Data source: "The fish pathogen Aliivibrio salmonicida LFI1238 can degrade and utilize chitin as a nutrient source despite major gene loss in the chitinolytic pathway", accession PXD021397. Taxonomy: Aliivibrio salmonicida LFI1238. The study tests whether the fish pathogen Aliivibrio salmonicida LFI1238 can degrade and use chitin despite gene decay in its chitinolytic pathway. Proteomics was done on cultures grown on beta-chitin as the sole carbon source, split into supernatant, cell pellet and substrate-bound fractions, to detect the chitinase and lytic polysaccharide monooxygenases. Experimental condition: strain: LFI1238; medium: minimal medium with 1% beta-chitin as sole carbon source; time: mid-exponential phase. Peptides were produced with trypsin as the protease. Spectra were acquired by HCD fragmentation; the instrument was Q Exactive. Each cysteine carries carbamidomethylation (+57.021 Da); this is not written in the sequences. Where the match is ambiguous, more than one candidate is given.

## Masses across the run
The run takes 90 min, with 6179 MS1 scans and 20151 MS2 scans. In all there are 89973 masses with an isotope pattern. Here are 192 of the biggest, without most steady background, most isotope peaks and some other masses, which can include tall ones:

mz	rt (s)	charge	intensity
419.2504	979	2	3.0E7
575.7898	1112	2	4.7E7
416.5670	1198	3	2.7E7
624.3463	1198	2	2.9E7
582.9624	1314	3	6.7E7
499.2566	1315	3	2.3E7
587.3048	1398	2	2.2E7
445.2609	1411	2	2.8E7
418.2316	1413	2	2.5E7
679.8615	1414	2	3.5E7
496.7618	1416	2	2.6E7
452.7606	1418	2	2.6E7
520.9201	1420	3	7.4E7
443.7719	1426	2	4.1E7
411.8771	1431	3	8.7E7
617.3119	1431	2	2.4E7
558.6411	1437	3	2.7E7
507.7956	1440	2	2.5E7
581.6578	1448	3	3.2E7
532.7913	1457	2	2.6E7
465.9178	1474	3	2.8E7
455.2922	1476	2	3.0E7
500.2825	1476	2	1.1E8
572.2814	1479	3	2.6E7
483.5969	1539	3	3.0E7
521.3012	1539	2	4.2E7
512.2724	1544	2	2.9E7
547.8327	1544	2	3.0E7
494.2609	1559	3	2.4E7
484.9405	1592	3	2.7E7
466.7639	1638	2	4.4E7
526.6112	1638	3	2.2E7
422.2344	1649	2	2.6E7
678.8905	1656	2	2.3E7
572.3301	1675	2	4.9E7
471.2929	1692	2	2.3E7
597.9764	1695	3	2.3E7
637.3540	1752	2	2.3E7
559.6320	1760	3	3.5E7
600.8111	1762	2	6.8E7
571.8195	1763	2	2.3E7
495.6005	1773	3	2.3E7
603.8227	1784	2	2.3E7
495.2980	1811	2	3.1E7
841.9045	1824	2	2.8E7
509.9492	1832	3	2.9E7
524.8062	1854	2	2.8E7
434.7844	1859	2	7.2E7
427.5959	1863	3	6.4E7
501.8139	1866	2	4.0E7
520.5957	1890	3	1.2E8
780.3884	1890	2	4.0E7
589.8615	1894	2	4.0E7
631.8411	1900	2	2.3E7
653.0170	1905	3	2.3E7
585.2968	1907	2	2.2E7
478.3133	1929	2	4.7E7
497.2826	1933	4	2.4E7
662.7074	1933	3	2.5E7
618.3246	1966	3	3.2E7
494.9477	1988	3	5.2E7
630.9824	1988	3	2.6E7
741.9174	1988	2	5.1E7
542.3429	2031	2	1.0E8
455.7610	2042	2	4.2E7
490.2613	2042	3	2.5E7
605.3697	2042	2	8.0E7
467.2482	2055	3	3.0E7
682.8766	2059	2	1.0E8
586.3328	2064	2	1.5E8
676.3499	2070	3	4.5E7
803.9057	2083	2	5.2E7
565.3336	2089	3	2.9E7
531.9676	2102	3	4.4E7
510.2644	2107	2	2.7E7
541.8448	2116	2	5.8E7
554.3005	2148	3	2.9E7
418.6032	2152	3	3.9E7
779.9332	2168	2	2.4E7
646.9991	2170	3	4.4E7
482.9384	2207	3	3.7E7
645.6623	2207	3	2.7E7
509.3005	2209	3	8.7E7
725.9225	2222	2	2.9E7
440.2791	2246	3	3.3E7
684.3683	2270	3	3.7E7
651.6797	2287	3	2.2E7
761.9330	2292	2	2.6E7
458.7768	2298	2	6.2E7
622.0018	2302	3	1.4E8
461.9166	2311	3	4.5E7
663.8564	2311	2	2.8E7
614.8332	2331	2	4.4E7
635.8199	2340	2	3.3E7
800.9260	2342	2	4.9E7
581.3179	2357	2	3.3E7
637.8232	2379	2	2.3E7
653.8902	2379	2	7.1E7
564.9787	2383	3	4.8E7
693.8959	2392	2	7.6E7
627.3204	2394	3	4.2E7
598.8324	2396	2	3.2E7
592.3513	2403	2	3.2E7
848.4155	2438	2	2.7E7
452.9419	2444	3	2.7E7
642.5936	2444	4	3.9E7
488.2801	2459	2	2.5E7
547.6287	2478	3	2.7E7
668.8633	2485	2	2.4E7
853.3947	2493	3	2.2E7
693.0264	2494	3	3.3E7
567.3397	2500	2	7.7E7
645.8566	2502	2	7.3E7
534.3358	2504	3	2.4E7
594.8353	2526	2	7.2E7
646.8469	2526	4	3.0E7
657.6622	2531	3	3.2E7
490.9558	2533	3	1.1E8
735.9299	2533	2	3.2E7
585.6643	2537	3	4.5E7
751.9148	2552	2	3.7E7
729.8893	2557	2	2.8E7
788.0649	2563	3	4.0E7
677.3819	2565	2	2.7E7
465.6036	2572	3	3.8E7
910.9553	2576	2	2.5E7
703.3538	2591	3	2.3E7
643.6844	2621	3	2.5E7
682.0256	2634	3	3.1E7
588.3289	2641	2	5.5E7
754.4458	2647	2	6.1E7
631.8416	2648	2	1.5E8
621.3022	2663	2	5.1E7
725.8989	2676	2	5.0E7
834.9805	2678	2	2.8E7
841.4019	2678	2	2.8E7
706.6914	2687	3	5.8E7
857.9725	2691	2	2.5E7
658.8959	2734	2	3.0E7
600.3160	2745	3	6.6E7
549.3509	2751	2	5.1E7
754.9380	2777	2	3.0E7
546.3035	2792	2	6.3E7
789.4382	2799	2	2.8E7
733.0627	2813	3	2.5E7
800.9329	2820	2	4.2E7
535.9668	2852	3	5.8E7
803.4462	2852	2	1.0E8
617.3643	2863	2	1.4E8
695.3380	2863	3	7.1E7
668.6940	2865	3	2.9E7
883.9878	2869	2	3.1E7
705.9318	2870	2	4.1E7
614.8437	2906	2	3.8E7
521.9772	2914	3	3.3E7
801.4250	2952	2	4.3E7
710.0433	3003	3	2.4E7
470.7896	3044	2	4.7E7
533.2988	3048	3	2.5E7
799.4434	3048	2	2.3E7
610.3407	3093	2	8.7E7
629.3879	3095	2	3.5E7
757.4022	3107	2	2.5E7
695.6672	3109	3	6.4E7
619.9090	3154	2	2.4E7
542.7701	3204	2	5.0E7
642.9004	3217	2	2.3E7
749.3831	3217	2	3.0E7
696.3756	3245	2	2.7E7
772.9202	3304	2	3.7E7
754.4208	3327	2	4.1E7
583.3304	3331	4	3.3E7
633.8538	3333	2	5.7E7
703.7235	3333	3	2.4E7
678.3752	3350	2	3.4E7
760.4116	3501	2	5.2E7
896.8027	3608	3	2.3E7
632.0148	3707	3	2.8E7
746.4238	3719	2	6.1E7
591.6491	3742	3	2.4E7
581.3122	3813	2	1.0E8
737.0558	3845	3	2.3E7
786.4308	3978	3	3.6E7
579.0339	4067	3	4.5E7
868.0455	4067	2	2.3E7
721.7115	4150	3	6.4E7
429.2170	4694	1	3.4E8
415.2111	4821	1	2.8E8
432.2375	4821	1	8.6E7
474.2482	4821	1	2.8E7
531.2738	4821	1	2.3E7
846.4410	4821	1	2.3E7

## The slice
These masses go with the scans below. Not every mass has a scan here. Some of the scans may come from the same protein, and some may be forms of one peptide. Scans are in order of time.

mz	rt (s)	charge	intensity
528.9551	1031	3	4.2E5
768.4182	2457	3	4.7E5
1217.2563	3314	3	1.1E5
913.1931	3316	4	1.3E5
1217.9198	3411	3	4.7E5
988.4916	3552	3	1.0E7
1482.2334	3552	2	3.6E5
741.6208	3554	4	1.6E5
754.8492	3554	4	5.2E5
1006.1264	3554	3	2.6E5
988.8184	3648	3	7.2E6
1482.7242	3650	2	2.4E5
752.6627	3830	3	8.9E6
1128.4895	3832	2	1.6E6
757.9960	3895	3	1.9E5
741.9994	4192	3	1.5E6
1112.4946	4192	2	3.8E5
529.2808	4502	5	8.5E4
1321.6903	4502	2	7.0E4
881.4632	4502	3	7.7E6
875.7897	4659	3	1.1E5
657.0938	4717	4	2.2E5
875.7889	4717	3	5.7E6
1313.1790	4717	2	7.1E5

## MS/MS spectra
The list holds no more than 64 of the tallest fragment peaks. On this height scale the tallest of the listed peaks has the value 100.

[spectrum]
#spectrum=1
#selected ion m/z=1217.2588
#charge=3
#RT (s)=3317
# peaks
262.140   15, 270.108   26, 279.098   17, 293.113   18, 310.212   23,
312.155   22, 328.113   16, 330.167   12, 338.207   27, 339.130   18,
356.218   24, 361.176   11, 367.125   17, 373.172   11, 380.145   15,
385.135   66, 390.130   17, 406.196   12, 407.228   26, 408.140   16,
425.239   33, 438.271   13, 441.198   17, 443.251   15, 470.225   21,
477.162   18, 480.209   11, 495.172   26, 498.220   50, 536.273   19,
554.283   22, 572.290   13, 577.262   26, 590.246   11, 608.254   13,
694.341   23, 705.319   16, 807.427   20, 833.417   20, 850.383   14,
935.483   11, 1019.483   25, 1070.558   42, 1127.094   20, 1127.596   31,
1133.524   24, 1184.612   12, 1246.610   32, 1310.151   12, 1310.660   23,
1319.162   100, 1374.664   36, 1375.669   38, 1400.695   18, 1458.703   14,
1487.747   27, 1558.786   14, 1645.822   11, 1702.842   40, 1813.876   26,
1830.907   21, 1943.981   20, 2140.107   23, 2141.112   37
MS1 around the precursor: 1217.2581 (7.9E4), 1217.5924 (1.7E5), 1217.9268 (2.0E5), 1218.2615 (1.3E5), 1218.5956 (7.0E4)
Ions assigned: 262.140 -> y2 +DK, 577.262 -> y4 +WE, 705.319 -> y5 +Q, 833.417 -> y6 +K, 1019.483 -> y8 +GE, 1133.524 -> y9 +N, 1246.610 -> y10 +L, 1374.664 -> y12 +GA, 1487.747 -> y13 +L, 1558.786 -> y14 +A, 1645.822 -> y15 +S, 1702.842 -> y16 +G, 1830.907 -> y17 +Q, 1943.981 -> y18 +I, 2140.107 -> y20 +PV, 1070.558 -> y20++, 1127.094 -> y21++ +L, 1184.612 -> y22++ +D, 1319.162 -> y25++ +PGD, 1400.695 -> y26++ +Y, 356.218 -> b3 +ELL, 443.251 -> b4 +S, 572.290 -> b5 +E, 850.383 -> b7 +YD, 373.172 -> y3-H2O, 1813.876 -> y17-NH3, 1310.151 -> y25-H2O++, 1310.660 -> y25-NH3++, 338.207 -> b3-H2O, 425.239 -> b4-H2O, 554.283 -> b5-H2O, 270.108 -> int PGD, 279.098 -> int YD, 293.113 -> int EY, 310.212 -> int LPV, 312.155 -> int LSE-H2O, 330.167 -> int LSE, 380.145 -> int SEY, 385.135 -> int PGDD, 390.130 -> int EYD-H2O, 408.140 -> int EYD, 438.271 -> int PVIQ, 441.198 -> int DDLP, 495.172 -> int SEYD, 498.220 -> int PGDDL, 1127.596 -> y21++ isotope, 1375.669 -> y12 isotope, 2141.112 -> y20 isotope
Peptide: ELLSEYDYPGDDLPVIQGSALGALNGEKQWEDK (very strong)
Source protein: Elongation factor Tu (tuf, B6ENS0)

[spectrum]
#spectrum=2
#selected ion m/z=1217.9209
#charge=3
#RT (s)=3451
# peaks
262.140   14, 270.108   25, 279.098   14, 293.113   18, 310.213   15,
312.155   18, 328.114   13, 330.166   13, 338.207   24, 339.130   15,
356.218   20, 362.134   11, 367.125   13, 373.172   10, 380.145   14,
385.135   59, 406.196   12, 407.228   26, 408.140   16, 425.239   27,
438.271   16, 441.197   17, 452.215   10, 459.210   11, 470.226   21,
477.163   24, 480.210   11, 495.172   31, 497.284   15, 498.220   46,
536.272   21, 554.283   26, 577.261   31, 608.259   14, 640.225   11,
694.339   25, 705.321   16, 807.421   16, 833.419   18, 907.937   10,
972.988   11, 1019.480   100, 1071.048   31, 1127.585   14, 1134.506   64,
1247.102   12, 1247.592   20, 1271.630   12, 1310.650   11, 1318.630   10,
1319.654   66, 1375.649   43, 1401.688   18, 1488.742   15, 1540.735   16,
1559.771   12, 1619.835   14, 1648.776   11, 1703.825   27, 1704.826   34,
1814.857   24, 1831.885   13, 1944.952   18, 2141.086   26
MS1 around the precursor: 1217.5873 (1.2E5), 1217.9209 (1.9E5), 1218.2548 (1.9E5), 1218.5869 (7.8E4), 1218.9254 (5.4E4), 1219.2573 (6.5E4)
Ions assigned: 262.140 -> y2 +DK, 577.261 -> y4 +WE, 705.321 -> y5 +Q, 833.419 -> y6 +K, 1019.480 -> y8 +GE, 1134.506 -> y9 +N[Deamidated], 1247.592 -> y10 +L, 1318.630 -> y11 +A, 1375.649 -> y12 +G, 1488.742 -> y13 +L, 1559.771 -> y14 +A, 1703.825 -> y16 +GS, 1831.885 -> y17 +Q, 1944.952 -> y18 +I, 972.988 -> y18++, 2141.086 -> y20 +PV, 1071.048 -> y20++, 1127.585 -> y21++ +L, 1319.654 -> y25++, 356.218 -> b3 +ELL, 373.172 -> y3-H2O, 1814.857 -> y17-NH3, 907.937 -> y17-NH3++, 1310.650 -> y25-H2O++, 338.207 -> b3-H2O, 425.239 -> b4-H2O, 554.283 -> b5-H2O, 270.108 -> int PGD, 279.098 -> int YD, 293.113 -> int EY, 310.213 -> int LPV, 312.155 -> int LSE-H2O, 330.166 -> int LSE, 362.134 -> int SEY-H2O, 380.145 -> int SEY, 385.135 -> int PGDD, 408.140 -> int EYD, 438.271 -> int PVIQ, 441.197 -> int DDLP, 495.172 -> int SEYD, 498.220 -> int PGDDL, 1704.826 -> y16 isotope
Peptide: ELLSEYDYPGDDLPVIQGSALGALN[Deamidated]GEKQWEDK with an M+1 precursor (strong)
Source protein: Elongation factor Tu (tuf, B6ENS0)

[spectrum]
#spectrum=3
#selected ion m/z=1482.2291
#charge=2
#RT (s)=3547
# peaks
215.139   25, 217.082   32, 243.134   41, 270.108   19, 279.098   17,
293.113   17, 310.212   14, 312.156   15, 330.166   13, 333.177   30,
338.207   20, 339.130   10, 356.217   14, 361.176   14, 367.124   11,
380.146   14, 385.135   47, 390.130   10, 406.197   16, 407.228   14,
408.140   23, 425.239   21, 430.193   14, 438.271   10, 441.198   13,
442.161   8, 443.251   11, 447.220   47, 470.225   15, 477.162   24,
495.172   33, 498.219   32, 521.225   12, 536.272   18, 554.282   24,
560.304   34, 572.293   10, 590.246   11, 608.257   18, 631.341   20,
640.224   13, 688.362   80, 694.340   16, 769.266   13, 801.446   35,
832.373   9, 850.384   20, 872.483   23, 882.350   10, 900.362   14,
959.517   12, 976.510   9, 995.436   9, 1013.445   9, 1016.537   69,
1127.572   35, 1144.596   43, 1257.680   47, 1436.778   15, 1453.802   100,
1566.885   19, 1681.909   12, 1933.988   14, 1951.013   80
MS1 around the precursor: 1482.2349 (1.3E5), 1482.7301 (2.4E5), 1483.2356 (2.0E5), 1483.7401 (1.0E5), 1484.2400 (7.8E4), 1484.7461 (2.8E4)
Against scan 1, this peptide measures about 686.31 Da lighter. Recurring here: scan 1's b3, b4, b5 and b7. Moved by the same mass: scan 1's y8 to 333.177 (y3 here), y9 to 447.220 (y4 here), y10 to 560.304 (y5 here), y12 to 688.362 (y7 here), y13 to 801.446 (y8 here).
Ions assigned: 333.177 -> y3 +GEK, 447.220 -> y4 +N, 560.304 -> y5 +L, 631.341 -> y6 +A, 688.362 -> y7 +G, 801.446 -> y8 +L, 872.483 -> y9 +A, 959.517 -> y10 +S, 1016.537 -> y11 +G, 1144.596 -> y12 +Q, 1257.680 -> y13 +I, 1453.802 -> y15 +PV, 1566.885 -> y16 +L, 1681.909 -> y17 +D, 1951.013 -> y20 +PGD, 243.134 -> b2 +EL, 356.217 -> b3 +L, 443.251 -> b4 +S, 572.293 -> b5 +E, 850.384 -> b7 +YD, 1013.445 -> b8 +Y, 430.193 -> y4-NH3, 1127.572 -> y12-NH3, 1436.778 -> y15-NH3, 1933.988 -> y20-NH3, 338.207 -> b3-H2O, 425.239 -> b4-H2O, 554.282 -> b5-H2O, 832.373 -> b7-H2O, 995.436 -> b8-H2O, 215.139 -> a2, 217.082 -> int SE, 270.108 -> int PGD, 279.098 -> int YD, 293.113 -> int EY, 310.212 -> int LPV, 312.156 -> int LSE-H2O, 330.166 -> int LSE, 380.146 -> int SEY, 385.135 -> int PGDD, 390.130 -> int EYD-H2O, 408.140 -> int EYD, 438.271 -> int PVIQ, 441.198 -> int DDLP, 442.161 -> int YDY, 495.172 -> int SEYD, 498.219 -> int PGDDL
Peptide: ELLSEYDYPGDDLPVIQGSALGALNGEK (very strong)
Source protein: Elongation factor Tu (tuf, B6ENS0)

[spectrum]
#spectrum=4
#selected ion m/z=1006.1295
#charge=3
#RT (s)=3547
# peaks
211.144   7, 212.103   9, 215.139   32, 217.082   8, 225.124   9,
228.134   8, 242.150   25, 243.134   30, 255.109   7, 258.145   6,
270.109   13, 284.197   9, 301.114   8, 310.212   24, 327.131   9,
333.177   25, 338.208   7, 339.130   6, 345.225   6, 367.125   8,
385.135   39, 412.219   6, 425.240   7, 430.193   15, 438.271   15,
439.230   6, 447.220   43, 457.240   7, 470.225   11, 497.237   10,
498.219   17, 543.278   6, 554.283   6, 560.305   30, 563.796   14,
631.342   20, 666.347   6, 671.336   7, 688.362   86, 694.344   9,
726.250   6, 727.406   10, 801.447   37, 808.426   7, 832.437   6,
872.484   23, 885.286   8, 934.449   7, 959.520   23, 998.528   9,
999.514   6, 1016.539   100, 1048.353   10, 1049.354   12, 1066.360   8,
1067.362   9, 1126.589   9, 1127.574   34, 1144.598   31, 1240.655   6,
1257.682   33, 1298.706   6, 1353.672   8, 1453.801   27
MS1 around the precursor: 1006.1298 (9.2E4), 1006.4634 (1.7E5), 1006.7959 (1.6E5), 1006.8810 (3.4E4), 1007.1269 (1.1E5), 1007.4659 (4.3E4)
Compared with scan 3, the neutral mass is about 52.92 Da heavier. Shared peaks include that scan's y7, y8, y9, y10, y11, y12, y13 and y15. Shifted by that mass: that scan's b8 to 1066.360.
Ions assigned: 333.177 -> y3 +GEK, 447.220 -> y4 +N, 560.305 -> y5 +L, 631.342 -> y6 +A, 688.362 -> y7 +G, 801.447 -> y8 +L, 872.484 -> y9 +A, 959.520 -> y10 +S, 1016.539 -> y11 +G, 1144.598 -> y12 +Q, 1257.682 -> y13 +I, 1453.801 -> y15 +PV, 727.406 -> y15++, 243.134 -> b2 +EL, 1066.360 -> b8, 258.145 -> y2-H2O, 430.193 -> y4-NH3, 543.278 -> y5-NH3, 671.336 -> y7-NH3, 998.528 -> y11-H2O, 999.514 -> y11-NH3, 1126.589 -> y12-H2O, 1127.574 -> y12-NH3, 563.796 -> y12-H2O++, 1240.655 -> y13-NH3, 225.124 -> b2-H2O, 338.208 -> b3-H2O, 425.240 -> b4-H2O, 885.286 -> b7-H2O, 1048.353 -> b8-H2O, 215.139 -> a2, 211.144 -> int LP, 228.134 -> int LN, 242.150 -> int IQ, 270.109 -> int PGD, 301.114 -> int NGE, 310.212 -> int LPV, 385.135 -> int PGDD, 438.271 -> int PVIQ, 498.219 -> int PGDDL, 1049.354 -> b8-H2O isotope, 1067.362 -> b8 isotope
Peptide: ELLSEYDYPGDDLPVIQGSALGALNGEK with an iron(III) ion in place of three protons (+52.911 Da) (unlocalised) (strong)
Source protein: Elongation factor Tu (tuf, B6ENS0)

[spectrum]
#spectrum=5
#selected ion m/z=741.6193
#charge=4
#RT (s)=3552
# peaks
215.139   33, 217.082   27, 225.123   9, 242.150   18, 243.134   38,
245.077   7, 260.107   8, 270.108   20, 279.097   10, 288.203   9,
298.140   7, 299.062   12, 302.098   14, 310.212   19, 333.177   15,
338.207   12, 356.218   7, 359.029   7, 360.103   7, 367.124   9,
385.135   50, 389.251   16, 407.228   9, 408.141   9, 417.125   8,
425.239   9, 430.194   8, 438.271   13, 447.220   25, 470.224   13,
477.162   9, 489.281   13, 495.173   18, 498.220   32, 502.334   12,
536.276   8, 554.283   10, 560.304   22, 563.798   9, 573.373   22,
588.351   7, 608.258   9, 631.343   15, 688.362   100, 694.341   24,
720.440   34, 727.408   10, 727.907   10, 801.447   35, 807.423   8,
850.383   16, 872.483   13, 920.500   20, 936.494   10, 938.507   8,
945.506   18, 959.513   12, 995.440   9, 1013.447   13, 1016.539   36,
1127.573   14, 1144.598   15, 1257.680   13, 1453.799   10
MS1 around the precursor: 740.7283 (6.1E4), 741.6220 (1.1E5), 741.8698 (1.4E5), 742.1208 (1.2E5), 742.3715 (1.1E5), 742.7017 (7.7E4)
Same neutral mass as scan 3, in a different charge state and at about the same time. Recurring here: scan 3's y7, y8, y9, y10, y11, y12, y13 and y15.
Ions assigned: 333.177 -> y3 +GEK, 447.220 -> y4 +N, 560.304 -> y5 +L, 631.343 -> y6 +A, 688.362 -> y7 +G, 801.447 -> y8 +L, 872.483 -> y9 +A, 959.513 -> y10 +S, 1016.539 -> y11 +G, 1144.598 -> y12 +Q, 1257.680 -> y13 +I, 1453.799 -> y15 +PV, 727.408 -> y15++, 243.134 -> b2 +EL, 356.218 -> b3 +L, 850.383 -> b7, 1013.447 -> b8 +Y, 430.194 -> y4-NH3, 1127.573 -> y12-NH3, 563.798 -> y12-H2O++, 225.123 -> b2-H2O, 338.207 -> b3-H2O, 425.239 -> b4-H2O, 554.283 -> b5-H2O, 995.440 -> b8-H2O, 215.139 -> a2, 217.082 -> int SE, 242.150 -> int IQ, 270.108 -> int PGD, 279.097 -> int YD, 310.212 -> int LPV, 385.135 -> int PGDD, 408.141 -> int EYD, 438.271 -> int PVIQ, 495.173 -> int SEYD, 498.220 -> int PGDDL, 727.907 -> y15++ isotope
Peptide: ELLSEYDYPGDDLPVIQGSALGALNGEK (very strong)
Source protein: Elongation factor Tu (tuf, B6ENS0)

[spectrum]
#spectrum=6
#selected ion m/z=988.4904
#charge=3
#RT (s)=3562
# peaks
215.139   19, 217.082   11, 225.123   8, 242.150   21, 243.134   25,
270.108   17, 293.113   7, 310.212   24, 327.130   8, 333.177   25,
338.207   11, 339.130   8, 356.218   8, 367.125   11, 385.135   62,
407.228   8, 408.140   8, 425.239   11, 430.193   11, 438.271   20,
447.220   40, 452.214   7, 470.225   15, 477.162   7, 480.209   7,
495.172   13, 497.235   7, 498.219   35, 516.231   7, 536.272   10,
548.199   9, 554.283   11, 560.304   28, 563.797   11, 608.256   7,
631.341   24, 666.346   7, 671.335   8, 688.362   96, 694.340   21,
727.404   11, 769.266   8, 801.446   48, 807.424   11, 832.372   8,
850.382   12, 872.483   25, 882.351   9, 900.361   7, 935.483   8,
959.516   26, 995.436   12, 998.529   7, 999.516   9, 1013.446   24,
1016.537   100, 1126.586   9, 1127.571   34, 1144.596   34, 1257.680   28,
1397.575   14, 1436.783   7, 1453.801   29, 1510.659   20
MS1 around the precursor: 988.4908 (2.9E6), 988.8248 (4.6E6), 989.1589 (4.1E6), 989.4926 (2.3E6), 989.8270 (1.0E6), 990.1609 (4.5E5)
Same neutral mass as scan 5, at another charge and at about the same time. Recurring here: that scan's y8, y9, y10, y11, y12, y13, y15 and y15++.
Ions assigned: 333.177 -> y3 +GEK, 447.220 -> y4 +N, 560.304 -> y5 +L, 631.341 -> y6 +A, 688.362 -> y7 +G, 801.446 -> y8 +L, 872.483 -> y9 +A, 959.516 -> y10 +S, 1016.537 -> y11 +G, 1144.596 -> y12 +Q, 1257.680 -> y13 +I, 1453.801 -> y15 +PV, 727.404 -> y15++, 243.134 -> b2 +EL, 356.218 -> b3 +L, 850.382 -> b7, 1013.446 -> b8 +Y, 1397.575 -> b12, 1510.659 -> b13 +L, 430.193 -> y4-NH3, 671.335 -> y7-NH3, 998.529 -> y11-H2O, 999.516 -> y11-NH3, 1126.586 -> y12-H2O, 1127.571 -> y12-NH3, 563.797 -> y12-H2O++, 1436.783 -> y15-NH3, 225.123 -> b2-H2O, 338.207 -> b3-H2O, 425.239 -> b4-H2O, 554.283 -> b5-H2O, 832.372 -> b7-H2O, 995.436 -> b8-H2O, 215.139 -> a2, 217.082 -> int SE, 242.150 -> int IQ, 270.108 -> int PGD, 293.113 -> int EY, 310.212 -> int LPV, 385.135 -> int PGDD, 408.140 -> int EYD, 438.271 -> int PVIQ, 495.172 -> int SEYD, 498.219 -> int PGDDL
Peptide: ELLSEYDYPGDDLPVIQGSALGALNGEK (very strong)
Source protein: Elongation factor Tu (tuf, B6ENS0)

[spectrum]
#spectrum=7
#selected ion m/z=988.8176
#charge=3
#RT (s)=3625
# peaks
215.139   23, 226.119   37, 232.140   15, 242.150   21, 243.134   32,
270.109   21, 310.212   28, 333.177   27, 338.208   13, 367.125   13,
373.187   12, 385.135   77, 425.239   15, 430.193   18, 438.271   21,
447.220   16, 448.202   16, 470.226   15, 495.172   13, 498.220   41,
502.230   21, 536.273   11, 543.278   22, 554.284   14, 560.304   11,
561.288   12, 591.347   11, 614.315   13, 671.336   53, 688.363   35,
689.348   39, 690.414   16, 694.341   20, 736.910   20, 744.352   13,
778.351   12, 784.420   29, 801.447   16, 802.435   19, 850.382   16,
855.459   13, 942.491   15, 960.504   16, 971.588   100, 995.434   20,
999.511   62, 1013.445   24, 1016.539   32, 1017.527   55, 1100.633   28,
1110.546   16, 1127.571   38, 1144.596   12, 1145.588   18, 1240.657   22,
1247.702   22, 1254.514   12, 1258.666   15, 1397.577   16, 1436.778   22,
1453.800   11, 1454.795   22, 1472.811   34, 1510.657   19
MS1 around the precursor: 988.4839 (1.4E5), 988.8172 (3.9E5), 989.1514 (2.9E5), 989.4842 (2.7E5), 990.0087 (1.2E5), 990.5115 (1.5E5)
Compared with scan 6, this peptide measures about 0.98 Da heavier. The peaks in common include that scan's b2, b7, b8, b12, b13 and y3. Moved by the same mass: that scan's y4 to 448.202, y5 to 561.288, y7 to 689.348, y8 to 802.435, y10 to 960.504.
Ions assigned: 333.177 -> y3 +GEK, 448.202 -> y4 +N[Deamidated], 561.288 -> y5 +L, 689.348 -> y7 +GA, 802.435 -> y8 +L, 960.504 -> y10 +SA, 1017.527 -> y11 +G, 1145.588 -> y12 +Q, 1258.666 -> y13 +I, 1454.795 -> y15 +PV, 243.134 -> b2 +EL, 850.382 -> b7, 1013.445 -> b8 +Y, 1397.577 -> b12, 1510.657 -> b13 +L, 430.193 -> y4-H2O, 543.278 -> y5-H2O, 614.315 -> y6-H2O, 671.336 -> y7-H2O, 784.420 -> y8-H2O, 855.459 -> y9-H2O, 942.491 -> y10-H2O, 999.511 -> y11-H2O, 1127.571 -> y12-H2O, 1240.657 -> y13-H2O, 1436.778 -> y15-H2O, 338.208 -> b3-H2O, 425.239 -> b4-H2O, 554.284 -> b5-H2O, 995.434 -> b8-H2O, 215.139 -> a2, 242.150 -> int IQ, 270.109 -> int PGD, 310.212 -> int LPV, 385.135 -> int PGDD, 438.271 -> int PVIQ, 495.172 -> int SEYD, 498.220 -> int PGDDL
Peptide: ELLSEYDYPGDDLPVIQGSALGALN[Deamidated]GEK (weak)
Source protein: Elongation factor Tu (tuf, B6ENS0), if the peptide is right

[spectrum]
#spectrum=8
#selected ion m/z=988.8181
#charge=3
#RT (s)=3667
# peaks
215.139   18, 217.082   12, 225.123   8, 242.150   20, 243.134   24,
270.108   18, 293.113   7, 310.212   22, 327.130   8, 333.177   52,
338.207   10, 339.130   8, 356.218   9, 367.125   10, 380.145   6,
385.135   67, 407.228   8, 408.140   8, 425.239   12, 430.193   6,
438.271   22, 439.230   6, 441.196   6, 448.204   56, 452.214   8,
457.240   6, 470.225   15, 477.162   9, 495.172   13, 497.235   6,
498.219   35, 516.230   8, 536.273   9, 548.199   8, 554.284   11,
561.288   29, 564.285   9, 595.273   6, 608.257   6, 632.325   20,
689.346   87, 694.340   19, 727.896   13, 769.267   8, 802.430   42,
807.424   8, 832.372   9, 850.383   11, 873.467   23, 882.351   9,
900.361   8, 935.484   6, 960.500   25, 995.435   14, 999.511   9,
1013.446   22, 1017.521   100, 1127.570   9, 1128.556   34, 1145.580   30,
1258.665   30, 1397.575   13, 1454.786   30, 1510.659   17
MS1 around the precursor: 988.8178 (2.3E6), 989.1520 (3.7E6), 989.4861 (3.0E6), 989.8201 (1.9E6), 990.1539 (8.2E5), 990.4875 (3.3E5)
Compared with scan 6, this peptide measures about 0.98 Da heavier. Recurring here: that scan's b2, b3, b7, b8, b12, b13 and y3. Moved by the same mass: scan 6's y4 to 448.204, y5 to 561.288, y6 to 632.325, y7 to 689.346, y8 to 802.430.
Ions assigned: 333.177 -> y3 +GEK, 448.204 -> y4 +N[Deamidated], 561.288 -> y5 +L, 632.325 -> y6 +A, 689.346 -> y7 +G, 802.430 -> y8 +L, 873.467 -> y9 +A, 960.500 -> y10 +S, 1017.521 -> y11 +G, 1145.580 -> y12 +Q, 1258.665 -> y13 +I, 1454.786 -> y15 +PV, 727.896 -> y15++, 243.134 -> b2 +EL, 356.218 -> b3 +L, 850.383 -> b7, 1013.446 -> b8 +Y, 1397.575 -> b12, 1510.659 -> b13 +L, 430.193 -> y4-H2O, 999.511 -> y11-H2O, 1127.570 -> y12-H2O, 1128.556 -> y12-NH3, 564.285 -> y12-H2O++, 225.123 -> b2-H2O, 338.207 -> b3-H2O, 425.239 -> b4-H2O, 554.284 -> b5-H2O, 832.372 -> b7-H2O, 995.435 -> b8-H2O, 215.139 -> a2, 217.082 -> int SE, 242.150 -> int IQ, 270.108 -> int PGD, 293.113 -> int EY, 310.212 -> int LPV, 380.145 -> int SEY, 385.135 -> int PGDD, 408.140 -> int EYD, 438.271 -> int PVIQ, 441.196 -> int DDLP, 495.172 -> int SEYD, 498.219 -> int PGDDL, 595.273 -> int PGDDLP
Peptide: ELLSEYDYPGDDLPVIQGSALGALN[Deamidated]GEK (very strong)
Source protein: Elongation factor Tu (tuf, B6ENS0)

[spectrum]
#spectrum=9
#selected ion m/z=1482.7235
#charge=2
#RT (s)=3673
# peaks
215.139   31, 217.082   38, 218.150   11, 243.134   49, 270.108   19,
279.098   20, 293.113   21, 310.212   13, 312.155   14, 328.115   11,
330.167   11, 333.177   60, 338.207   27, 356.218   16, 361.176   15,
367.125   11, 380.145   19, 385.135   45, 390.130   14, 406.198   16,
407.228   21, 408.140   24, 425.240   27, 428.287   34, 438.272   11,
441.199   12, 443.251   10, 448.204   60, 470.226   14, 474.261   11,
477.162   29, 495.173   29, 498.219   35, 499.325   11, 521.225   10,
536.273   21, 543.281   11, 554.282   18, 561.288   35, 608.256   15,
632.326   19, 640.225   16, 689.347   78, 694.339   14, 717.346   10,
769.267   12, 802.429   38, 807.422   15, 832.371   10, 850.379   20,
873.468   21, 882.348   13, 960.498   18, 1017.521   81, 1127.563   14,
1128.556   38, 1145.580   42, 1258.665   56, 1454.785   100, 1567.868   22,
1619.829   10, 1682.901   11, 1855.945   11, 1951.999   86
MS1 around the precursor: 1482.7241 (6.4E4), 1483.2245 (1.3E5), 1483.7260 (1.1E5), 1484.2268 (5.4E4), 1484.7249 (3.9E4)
The same neutral mass as scan 8, at another charge and at about the same time. The peaks in common include that scan's y7, y8, y9, y10, y11, y12, y13 and y15.
Ions assigned: 333.177 -> y3 +GEK, 448.204 -> y4 +N[Deamidated], 561.288 -> y5 +L, 632.326 -> y6 +A, 689.347 -> y7 +G, 802.429 -> y8 +L, 873.468 -> y9 +A, 960.498 -> y10 +S, 1017.521 -> y11 +G, 1145.580 -> y12 +Q, 1258.665 -> y13 +I, 1454.785 -> y15 +PV, 1567.868 -> y16 +L, 1682.901 -> y17 +D, 1951.999 -> y20 +PGD, 243.134 -> b2 +EL, 356.218 -> b3 +L, 443.251 -> b4 +S, 850.379 -> b7 +EYD, 543.281 -> y5-H2O, 1127.563 -> y12-H2O, 1128.556 -> y12-NH3, 338.207 -> b3-H2O, 425.240 -> b4-H2O, 554.282 -> b5-H2O, 717.346 -> b6-H2O, 832.371 -> b7-H2O, 215.139 -> a2, 217.082 -> int SE, 270.108 -> int PGD, 279.098 -> int YD, 293.113 -> int EY, 310.212 -> int LPV, 312.155 -> int LSE-H2O, 330.167 -> int LSE, 380.145 -> int SEY, 385.135 -> int PGDD, 390.130 -> int EYD-H2O, 408.140 -> int EYD, 438.272 -> int PVIQ, 441.199 -> int DDLP, 495.173 -> int SEYD, 498.219 -> int PGDDL
Peptide: ELLSEYDYPGDDLPVIQGSALGALN[Deamidated]GEK (very strong)
Source protein: Elongation factor Tu (tuf, B6ENS0)

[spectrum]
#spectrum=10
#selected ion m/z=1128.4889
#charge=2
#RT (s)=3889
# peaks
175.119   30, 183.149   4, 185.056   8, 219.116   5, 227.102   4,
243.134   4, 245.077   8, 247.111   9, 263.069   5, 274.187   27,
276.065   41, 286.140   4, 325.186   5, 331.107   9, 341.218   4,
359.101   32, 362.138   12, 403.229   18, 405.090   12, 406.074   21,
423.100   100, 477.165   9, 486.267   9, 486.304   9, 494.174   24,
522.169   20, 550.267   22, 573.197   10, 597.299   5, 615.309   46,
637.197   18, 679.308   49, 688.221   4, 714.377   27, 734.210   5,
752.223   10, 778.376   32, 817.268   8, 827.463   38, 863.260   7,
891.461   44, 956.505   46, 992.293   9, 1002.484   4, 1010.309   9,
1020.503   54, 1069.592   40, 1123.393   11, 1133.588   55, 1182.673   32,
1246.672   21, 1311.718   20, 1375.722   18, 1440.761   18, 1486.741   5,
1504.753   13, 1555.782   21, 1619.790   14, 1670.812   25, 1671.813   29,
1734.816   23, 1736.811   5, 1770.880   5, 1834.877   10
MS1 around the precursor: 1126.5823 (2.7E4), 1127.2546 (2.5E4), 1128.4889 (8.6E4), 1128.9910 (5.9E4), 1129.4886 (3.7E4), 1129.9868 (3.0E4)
Ions assigned: 175.119 -> y1 +R, 274.187 -> y2 +V, 403.229 -> y3 +E, 550.267 -> y4 +M[Oxidation], 679.308 -> y5 +E, 778.376 -> y6 +V, 891.461 -> y7 +L, 1020.503 -> y8 +E, 1133.588 -> y9 +L, 1246.672 -> y10 +L, 1375.722 -> y11 +E, 1504.753 -> y12 +E, 1619.790 -> y13 +D, 1734.816 -> y14 +D, 276.065 -> b2 +CD, 423.100 -> b3 +M[Oxidation], 522.169 -> b4 +V, 637.197 -> b5 +D, 752.223 -> b6 +D, 1010.309 -> b8 +EE, 1123.393 -> b9 +L, 486.267 -> y4-CH4SO, 615.309 -> y5-CH4SO, 714.377 -> y6-CH4SO, 827.463 -> y7-CH4SO, 956.505 -> y8-CH4SO, 1002.484 -> y8-H2O, 1069.592 -> y9-CH4SO, 1182.673 -> y10-CH4SO, 1311.718 -> y11-CH4SO, 1440.761 -> y12-CH4SO, 1486.741 -> y12-H2O, 1555.782 -> y13-CH4SO, 1670.812 -> y14-CH4SO, 359.101 -> b3-CH4SO, 405.090 -> b3-H2O, 573.197 -> b5-CH4SO, 688.221 -> b6-CH4SO, 734.210 -> b6-H2O, 817.268 -> b7-CH4SO, 863.260 -> b7-H2O, 992.293 -> b8-H2O, 494.174 -> a4, 219.116 -> int M[Oxidation]V-CO, 243.134 -> int EL, 245.077 -> int DE, 247.111 -> int M[Oxidation]V, 263.069 -> int DM[Oxidation], 362.138 -> int DM[Oxidation]V, 477.165 -> int DM[Oxidation]VD, 1671.813 -> y14-CH4SO isotope
Peptide: CDM[Oxidation]VDDEELLELVEM[Oxidation]EVR (very strong)
Source protein: Elongation factor Tu (tuf, B6ENS0)

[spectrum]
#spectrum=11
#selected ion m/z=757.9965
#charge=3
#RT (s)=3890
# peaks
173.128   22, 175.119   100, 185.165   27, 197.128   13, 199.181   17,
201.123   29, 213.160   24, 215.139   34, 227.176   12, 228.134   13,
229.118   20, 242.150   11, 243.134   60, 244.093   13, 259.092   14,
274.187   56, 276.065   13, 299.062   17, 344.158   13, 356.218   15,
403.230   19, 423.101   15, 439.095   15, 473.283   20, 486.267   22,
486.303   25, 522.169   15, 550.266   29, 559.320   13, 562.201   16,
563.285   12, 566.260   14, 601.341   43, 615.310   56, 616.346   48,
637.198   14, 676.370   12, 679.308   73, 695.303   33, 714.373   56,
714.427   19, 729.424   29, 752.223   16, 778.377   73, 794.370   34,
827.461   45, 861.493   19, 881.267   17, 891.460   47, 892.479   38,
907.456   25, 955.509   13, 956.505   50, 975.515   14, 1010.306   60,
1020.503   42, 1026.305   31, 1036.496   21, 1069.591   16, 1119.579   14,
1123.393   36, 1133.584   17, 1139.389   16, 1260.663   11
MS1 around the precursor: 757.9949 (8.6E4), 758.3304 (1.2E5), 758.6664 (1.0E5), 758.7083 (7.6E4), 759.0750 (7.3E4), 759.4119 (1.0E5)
Compared with scan 10, the neutral mass is about 16.00 Da heavier. Shared peaks include scan 10's b4, b5, b6, b8, b9, y1, y2 and y3. Moved by the same mass: that scan's y4 to 566.260, y5 to 695.303, y6 to 794.370, y7 to 907.456, y8 to 1036.496.
Ions assigned: 175.119 -> y1 +R, 274.187 -> y2 +V, 403.230 -> y3 +E, 566.260 -> y4 +M[Dioxidation], 695.303 -> y5 +E, 794.370 -> y6 +V, 907.456 -> y7 +L, 1036.496 -> y8 +E, 276.065 -> b2 +CD, 423.101 -> b3 +M[Oxidation], 522.169 -> b4 +V, 637.198 -> b5 +D, 752.223 -> b6 +D, 881.267 -> b7 +E, 1010.306 -> b8 +E, 1123.393 -> b9 +L, 356.218 -> int ELL
Peptide: CDM[Oxidation]VDDEELLELVEM[Dioxidation]EVR (strong)
Source protein: Elongation factor Tu (tuf, B6ENS0)

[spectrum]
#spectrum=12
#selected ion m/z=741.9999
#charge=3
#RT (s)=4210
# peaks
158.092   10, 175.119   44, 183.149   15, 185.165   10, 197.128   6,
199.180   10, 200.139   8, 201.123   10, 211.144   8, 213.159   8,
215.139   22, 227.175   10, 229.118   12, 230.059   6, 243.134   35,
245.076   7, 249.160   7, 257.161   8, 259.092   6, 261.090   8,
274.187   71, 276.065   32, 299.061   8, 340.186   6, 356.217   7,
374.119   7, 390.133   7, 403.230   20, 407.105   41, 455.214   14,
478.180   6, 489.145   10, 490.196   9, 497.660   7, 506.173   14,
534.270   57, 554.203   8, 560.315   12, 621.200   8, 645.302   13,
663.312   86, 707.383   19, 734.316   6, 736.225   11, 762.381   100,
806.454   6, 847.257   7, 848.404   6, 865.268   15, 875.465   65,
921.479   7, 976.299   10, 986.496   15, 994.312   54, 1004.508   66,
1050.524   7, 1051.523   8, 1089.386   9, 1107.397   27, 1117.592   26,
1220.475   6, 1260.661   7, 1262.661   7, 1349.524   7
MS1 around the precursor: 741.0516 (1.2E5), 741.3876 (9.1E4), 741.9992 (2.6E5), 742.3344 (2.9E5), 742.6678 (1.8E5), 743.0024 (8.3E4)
Compared with scan 10, this peptide measures about 31.99 Da lighter. Shared peaks include scan 10's b2, y1, y2 and y3.
Ions assigned: 175.119 -> y1 +R, 274.187 -> y2 +V, 403.230 -> y3 +E, 534.270 -> y4 +M, 663.312 -> y5 +E, 762.381 -> y6 +V, 875.465 -> y7 +L, 1004.508 -> y8 +E, 1117.592 -> y9 +L, 276.065 -> b2 +CD, 407.105 -> b3 +M, 506.173 -> b4 +V, 621.200 -> b5 +D, 736.225 -> b6 +D, 865.268 -> b7 +E, 994.312 -> b8 +E, 1107.397 -> b9 +L, 1220.475 -> b10 +L, 1349.524 -> b11 +E, 158.092 -> y1-NH3, 257.161 -> y2-NH3, 645.302 -> y5-H2O, 986.496 -> y8-H2O, 847.257 -> b7-H2O, 976.299 -> b8-H2O, 1089.386 -> b9-H2O, 478.180 -> a4, 185.165 -> int LV-CO, 199.180 -> int LL-CO, 201.123 -> int VE-CO, 213.159 -> int LV, 215.139 -> int EL-CO, 227.175 -> int LL, 229.118 -> int VE, 243.134 -> int EL, 245.076 -> int DE, 259.092 -> int EE, 261.090 -> int EM, 356.217 -> int ELL, 374.119 -> int DEE, 390.133 -> int EME, 489.145 -> int DDEE
Peptide: CDMVDDEELLELVEMEVR (very strong)
Source protein: Elongation factor Tu (tuf, B6ENS0)

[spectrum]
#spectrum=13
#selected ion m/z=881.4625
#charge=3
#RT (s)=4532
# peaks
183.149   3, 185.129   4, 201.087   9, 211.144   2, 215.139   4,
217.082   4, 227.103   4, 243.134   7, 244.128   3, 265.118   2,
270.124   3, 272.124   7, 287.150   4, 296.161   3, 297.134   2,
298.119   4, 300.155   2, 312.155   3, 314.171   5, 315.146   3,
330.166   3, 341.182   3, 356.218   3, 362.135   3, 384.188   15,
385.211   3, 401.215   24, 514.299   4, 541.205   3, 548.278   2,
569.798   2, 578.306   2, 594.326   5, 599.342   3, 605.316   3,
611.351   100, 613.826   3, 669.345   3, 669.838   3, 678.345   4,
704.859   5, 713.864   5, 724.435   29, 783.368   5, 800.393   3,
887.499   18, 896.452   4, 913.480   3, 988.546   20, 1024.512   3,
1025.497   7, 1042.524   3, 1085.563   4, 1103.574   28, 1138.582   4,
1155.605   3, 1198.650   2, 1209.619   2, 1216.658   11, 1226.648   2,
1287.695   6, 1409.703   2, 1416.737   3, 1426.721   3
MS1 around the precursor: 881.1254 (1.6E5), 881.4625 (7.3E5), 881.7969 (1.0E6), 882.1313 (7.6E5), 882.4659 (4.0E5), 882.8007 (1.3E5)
Ions assigned: 401.215 -> y3 +PER, 514.299 -> y4 +L, 611.351 -> y5 +P, 724.435 -> y6 +I, 887.499 -> y7 +Y, 988.546 -> y8 +T, 1103.574 -> y9 +D, 1216.658 -> y10 +L, 1287.695 -> y11 +A, 1416.737 -> y12 +E, 315.146 -> b2 +QW, 800.393 -> b6, 913.480 -> b7 +I, 1042.524 -> b8 +E, 1155.605 -> b9 +L, 578.306 -> b9++, 1226.648 -> b10 +A, 613.826 -> b10++, 678.345 -> b11++ +E, 1426.721 -> b12 +A, 713.864 -> b12++, 384.188 -> y3-NH3, 594.326 -> y5-NH3, 1085.563 -> y9-H2O, 1198.650 -> y10-H2O, 297.134 -> b2-H2O, 298.119 -> b2-NH3, 541.205 -> b4-H2O, 783.368 -> b6-NH3, 896.452 -> b7-NH3, 1024.512 -> b8-H2O, 1025.497 -> b8-NH3, 1138.582 -> b9-NH3, 569.798 -> b9-NH3++, 1209.619 -> b10-NH3, 605.316 -> b10-NH3++, 669.345 -> b11-H2O++, 669.838 -> b11-NH3++, 1409.703 -> b12-NH3, 704.859 -> b12-H2O++, 287.150 -> a2, 183.149 -> int IP-CO, 185.129 -> int LA, 201.087 -> int AE, 211.144 -> int IP, 215.139 -> int IE-CO, 217.082 -> int DT, 227.103 -> int PE, 243.134 -> int IE, 244.128 -> int DK, 265.118 -> int TY, 272.124 -> int AEA, 296.161 -> int ELA-H2O, 300.155 -> int ALD, 312.155 -> int LDT-H2O, 314.171 -> int ELA, 330.166 -> int LDT, 356.218 -> int IIE, 385.211 -> int LAEA
Peptide: QWEDKIIELAEALDTYIPLPER (very strong)
Source protein: Elongation factor Tu (tuf, B6ENS0)

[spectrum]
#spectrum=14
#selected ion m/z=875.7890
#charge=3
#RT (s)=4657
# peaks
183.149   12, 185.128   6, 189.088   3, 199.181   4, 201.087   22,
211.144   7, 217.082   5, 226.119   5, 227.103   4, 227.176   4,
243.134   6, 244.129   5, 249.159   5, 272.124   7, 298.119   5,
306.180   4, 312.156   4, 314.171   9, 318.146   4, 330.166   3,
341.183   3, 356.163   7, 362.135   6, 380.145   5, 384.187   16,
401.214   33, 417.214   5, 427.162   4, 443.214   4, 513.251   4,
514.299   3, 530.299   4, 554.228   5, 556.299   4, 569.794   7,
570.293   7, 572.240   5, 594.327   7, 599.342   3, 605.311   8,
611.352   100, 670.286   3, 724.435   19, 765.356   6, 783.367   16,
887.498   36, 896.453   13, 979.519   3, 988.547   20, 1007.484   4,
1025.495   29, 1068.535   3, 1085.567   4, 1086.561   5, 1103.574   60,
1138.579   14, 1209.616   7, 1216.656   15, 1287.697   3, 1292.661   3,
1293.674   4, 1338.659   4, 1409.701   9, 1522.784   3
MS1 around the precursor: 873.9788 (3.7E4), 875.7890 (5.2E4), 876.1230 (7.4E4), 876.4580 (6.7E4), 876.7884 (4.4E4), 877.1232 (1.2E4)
Relative to scan 13, this peptide measures about 17.02 Da lighter. Recurring here: scan 13's y4, y5, y6, y7, y8, y9, y10 and y11. Shifted by that mass: that scan's b2 to 298.119, b6 to 783.367, b7 to 896.453, b8 to 1025.495, b9 to 1138.579.
Ions assigned: 401.214 -> y3 +PER, 514.299 -> y4 +L, 611.352 -> y5 +P, 306.180 -> y5++, 724.435 -> y6 +I, 887.498 -> y7 +Y, 988.547 -> y8 +T, 1103.574 -> y9 +D, 1216.656 -> y10 +L, 1287.697 -> y11 +A, 298.119 -> b2 +[Gln->pyro-Glu]-QW, 427.162 -> b3 +E, 670.286 -> b5 +DK, 783.367 -> b6 +I, 896.453 -> b7 +I, 1025.495 -> b8 +E, 513.251 -> b8++, 1138.579 -> b9 +L, 569.794 -> b9++, 1209.616 -> b10 +A, 605.311 -> b10++, 1338.659 -> b11 +E, 1409.701 -> b12 +A, 1522.784 -> b13 +L, 384.187 -> y3-NH3, 594.327 -> y5-NH3, 1085.567 -> y9-H2O, 765.356 -> b6-H2O, 1007.484 -> b8-H2O, 183.149 -> int IP-CO, 185.128 -> int LA, 189.088 -> int DT-CO, 199.181 -> int II-CO, 201.087 -> int AE, 211.144 -> int IP, 217.082 -> int DT, 227.103 -> int PE, 227.176 -> int II, 243.134 -> int IE, 244.129 -> int DK, 272.124 -> int AEA, 312.156 -> int LDT-H2O, 314.171 -> int ELA, 330.166 -> int LDT, 362.135 -> int DTY-H2O, 380.145 -> int DTY, 443.214 -> int ELAE, 570.293 -> b9++ isotope
Peptide: [Gln->pyro-Glu]-QWEDKIIELAEALDTYIPLPER (very strong)
Source protein: Elongation factor Tu (tuf, B6ENS0)

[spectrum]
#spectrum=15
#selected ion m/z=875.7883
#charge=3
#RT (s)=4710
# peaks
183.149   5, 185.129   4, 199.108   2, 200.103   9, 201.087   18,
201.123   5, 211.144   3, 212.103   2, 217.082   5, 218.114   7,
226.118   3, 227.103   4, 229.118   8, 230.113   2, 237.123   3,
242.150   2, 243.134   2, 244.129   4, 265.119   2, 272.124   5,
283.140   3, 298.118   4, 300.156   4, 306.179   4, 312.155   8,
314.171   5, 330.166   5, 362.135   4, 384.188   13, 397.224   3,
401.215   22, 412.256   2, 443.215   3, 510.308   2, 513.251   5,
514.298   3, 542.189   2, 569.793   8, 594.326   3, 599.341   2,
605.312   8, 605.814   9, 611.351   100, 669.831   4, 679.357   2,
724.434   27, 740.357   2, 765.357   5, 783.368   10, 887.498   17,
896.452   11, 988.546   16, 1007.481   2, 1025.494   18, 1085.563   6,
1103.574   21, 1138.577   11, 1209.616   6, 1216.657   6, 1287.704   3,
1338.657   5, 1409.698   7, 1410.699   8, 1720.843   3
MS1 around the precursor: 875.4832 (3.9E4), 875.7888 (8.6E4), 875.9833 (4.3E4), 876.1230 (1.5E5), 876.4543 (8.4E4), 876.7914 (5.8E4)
The same precursor as scan 14. The peaks in common include that scan's y5, y5++, y6, y7, y8, y9, y10 and y11.
Ions assigned: 401.215 -> y3 +PER, 514.298 -> y4 +L, 611.351 -> y5 +P, 306.179 -> y5++, 724.434 -> y6 +I, 887.498 -> y7 +Y, 988.546 -> y8 +T, 1103.574 -> y9 +D, 1216.657 -> y10 +L, 1287.704 -> y11 +A, 298.118 -> b2 +[Gln->pyro-Glu]-QW, 542.189 -> b4 +ED, 783.368 -> b6 +KI, 896.452 -> b7 +I, 1025.494 -> b8 +E, 513.251 -> b8++, 1138.577 -> b9 +L, 569.793 -> b9++, 1209.616 -> b10 +A, 605.312 -> b10++, 1338.657 -> b11 +E, 669.831 -> b11++, 1409.698 -> b12 +A, 384.188 -> y3-NH3, 594.326 -> y5-NH3, 1085.563 -> y9-H2O, 765.357 -> b6-H2O, 1007.481 -> b8-H2O, 1720.843 -> b15-H2O, 183.149 -> int IP-CO, 185.129 -> int LA, 199.108 -> int PE-CO, 201.087 -> int AE, 201.123 -> int LD-CO, 211.144 -> int IP, 217.082 -> int DT, 227.103 -> int PE, 229.118 -> int LD, 237.123 -> int TY-CO, 243.134 -> int IE, 244.129 -> int DK, 265.119 -> int TY, 272.124 -> int AEA, 300.156 -> int ALD, 312.155 -> int LDT-H2O, 314.171 -> int ELA, 330.166 -> int LDT, 443.215 -> int ELAE, 605.814 -> b10++ isotope, 1410.699 -> b12 isotope
Peptide: [Gln->pyro-Glu]-QWEDKIIELAEALDTYIPLPER (very strong)
Source protein: Elongation factor Tu (tuf, B6ENS0)

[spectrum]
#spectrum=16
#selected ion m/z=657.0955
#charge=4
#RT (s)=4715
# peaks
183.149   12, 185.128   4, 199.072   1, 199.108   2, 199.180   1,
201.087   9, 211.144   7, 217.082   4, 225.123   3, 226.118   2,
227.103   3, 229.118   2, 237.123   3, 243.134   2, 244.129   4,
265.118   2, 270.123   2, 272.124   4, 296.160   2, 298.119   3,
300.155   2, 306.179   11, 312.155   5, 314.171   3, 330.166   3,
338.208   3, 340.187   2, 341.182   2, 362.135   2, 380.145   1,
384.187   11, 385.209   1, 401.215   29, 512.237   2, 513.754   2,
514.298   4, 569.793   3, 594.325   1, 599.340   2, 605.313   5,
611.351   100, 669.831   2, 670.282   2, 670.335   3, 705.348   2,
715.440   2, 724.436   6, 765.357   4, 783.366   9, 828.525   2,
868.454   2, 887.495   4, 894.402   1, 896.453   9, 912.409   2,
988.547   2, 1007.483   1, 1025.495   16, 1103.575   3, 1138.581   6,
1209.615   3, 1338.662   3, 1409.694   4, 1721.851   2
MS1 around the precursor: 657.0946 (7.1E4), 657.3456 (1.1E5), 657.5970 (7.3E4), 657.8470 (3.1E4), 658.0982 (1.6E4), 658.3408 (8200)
Same neutral mass as scan 14, in a different charge state. Shared peaks include that scan's y3, y4, y5, y5++, y6, y7, y8 and y9.
Ions assigned: 401.215 -> y3 +PER, 514.298 -> y4 +L, 611.351 -> y5 +P, 306.179 -> y5++, 724.436 -> y6 +I, 887.495 -> y7 +Y, 988.547 -> y8 +T, 1103.575 -> y9 +D, 298.119 -> b2 +[Gln->pyro-Glu]-QW, 670.282 -> b5 +EDK, 783.366 -> b6 +I, 896.453 -> b7 +I, 1025.495 -> b8 +E, 1138.581 -> b9 +L, 569.793 -> b9++, 1209.615 -> b10 +A, 605.313 -> b10++, 1338.662 -> b11 +E, 669.831 -> b11++, 1409.694 -> b12 +A, 705.348 -> b12++, 384.187 -> y3-NH3, 594.325 -> y5-NH3, 765.357 -> b6-H2O, 1007.483 -> b8-H2O, 270.123 -> a2, 868.454 -> a7, 183.149 -> int IP-CO, 185.128 -> int LA, 199.072 -> int DT-H2O, 199.108 -> int PE-CO, 201.087 -> int AE, 211.144 -> int IP, 217.082 -> int DT, 225.123 -> int IE-H2O, 227.103 -> int PE, 229.118 -> int LD, 237.123 -> int TY-CO, 243.134 -> int IE, 244.129 -> int DK, 265.118 -> int TY, 272.124 -> int AEA, 296.160 -> int ELA-H2O, 300.155 -> int ALD, 312.155 -> int LDT-H2O, 314.171 -> int ELA, 330.166 -> int LDT, 340.187 -> int LPE, 362.135 -> int DTY-H2O, 380.145 -> int DTY, 385.209 -> int LAEA, 670.335 -> b11++ isotope
Peptide: [Gln->pyro-Glu]-QWEDKIIELAEALDTYIPLPER (very strong)
Source protein: Elongation factor Tu (tuf, B6ENS0)

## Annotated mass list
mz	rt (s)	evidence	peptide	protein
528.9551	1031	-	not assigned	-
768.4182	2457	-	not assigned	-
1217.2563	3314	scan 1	ELLSEYDYPGDDLPVIQGSALGALNGEKQWEDK	tuf
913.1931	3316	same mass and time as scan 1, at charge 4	ELLSEYDYPGDDLPVIQGSALGALNGEKQWEDK	tuf
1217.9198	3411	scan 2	ELLSEYDYPGDDLPVIQGSALGALN[Deamidated]GEKQWEDK with an M+1 precursor	tuf
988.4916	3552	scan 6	ELLSEYDYPGDDLPVIQGSALGALNGEK	tuf
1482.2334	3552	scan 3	ELLSEYDYPGDDLPVIQGSALGALNGEK	tuf
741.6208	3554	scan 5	ELLSEYDYPGDDLPVIQGSALGALNGEK	tuf
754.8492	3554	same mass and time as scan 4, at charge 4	ELLSEYDYPGDDLPVIQGSALGALNGEK and an iron(III) ion in place of three protons (+52.911 Da), position not fixed by the fragments	tuf
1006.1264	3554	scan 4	ELLSEYDYPGDDLPVIQGSALGALNGEK with an iron(III) ion in place of three protons (+52.911 Da); the site is not settled	tuf
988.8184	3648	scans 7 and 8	ELLSEYDYPGDDLPVIQGSALGALN[Deamidated]GEK	tuf
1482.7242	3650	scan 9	ELLSEYDYPGDDLPVIQGSALGALN[Deamidated]GEK	tuf
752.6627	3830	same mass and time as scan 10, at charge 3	CDM[Oxidation]VDDEELLELVEM[Oxidation]EVR	tuf
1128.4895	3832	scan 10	CDM[Oxidation]VDDEELLELVEM[Oxidation]EVR	tuf
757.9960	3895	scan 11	CDM[Oxidation]VDDEELLELVEM[Dioxidation]EVR	tuf
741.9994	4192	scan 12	CDMVDDEELLELVEMEVR	tuf
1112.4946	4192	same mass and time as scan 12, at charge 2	CDMVDDEELLELVEMEVR	tuf
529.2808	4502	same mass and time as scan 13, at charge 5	QWEDKIIELAEALDTYIPLPER	tuf
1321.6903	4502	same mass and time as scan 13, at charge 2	QWEDKIIELAEALDTYIPLPER	tuf
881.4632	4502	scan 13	QWEDKIIELAEALDTYIPLPER	tuf
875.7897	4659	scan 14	[Gln->pyro-Glu]-QWEDKIIELAEALDTYIPLPER	tuf
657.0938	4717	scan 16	[Gln->pyro-Glu]-QWEDKIIELAEALDTYIPLPER	tuf
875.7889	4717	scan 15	[Gln->pyro-Glu]-QWEDKIIELAEALDTYIPLPER	tuf
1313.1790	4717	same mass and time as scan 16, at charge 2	[Gln->pyro-Glu]-QWEDKIIELAEALDTYIPLPER	tuf

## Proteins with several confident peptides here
- Scans 1, 2, 3, 4, 5, 6, 8, 9, 10, 11, 12, 13, 14, 15 and 16: 4 peptides of Elongation factor Tu (tuf, B6ENS0). These scans cover residues 138-205 of its 394 residues. Scan 7 may belong here too.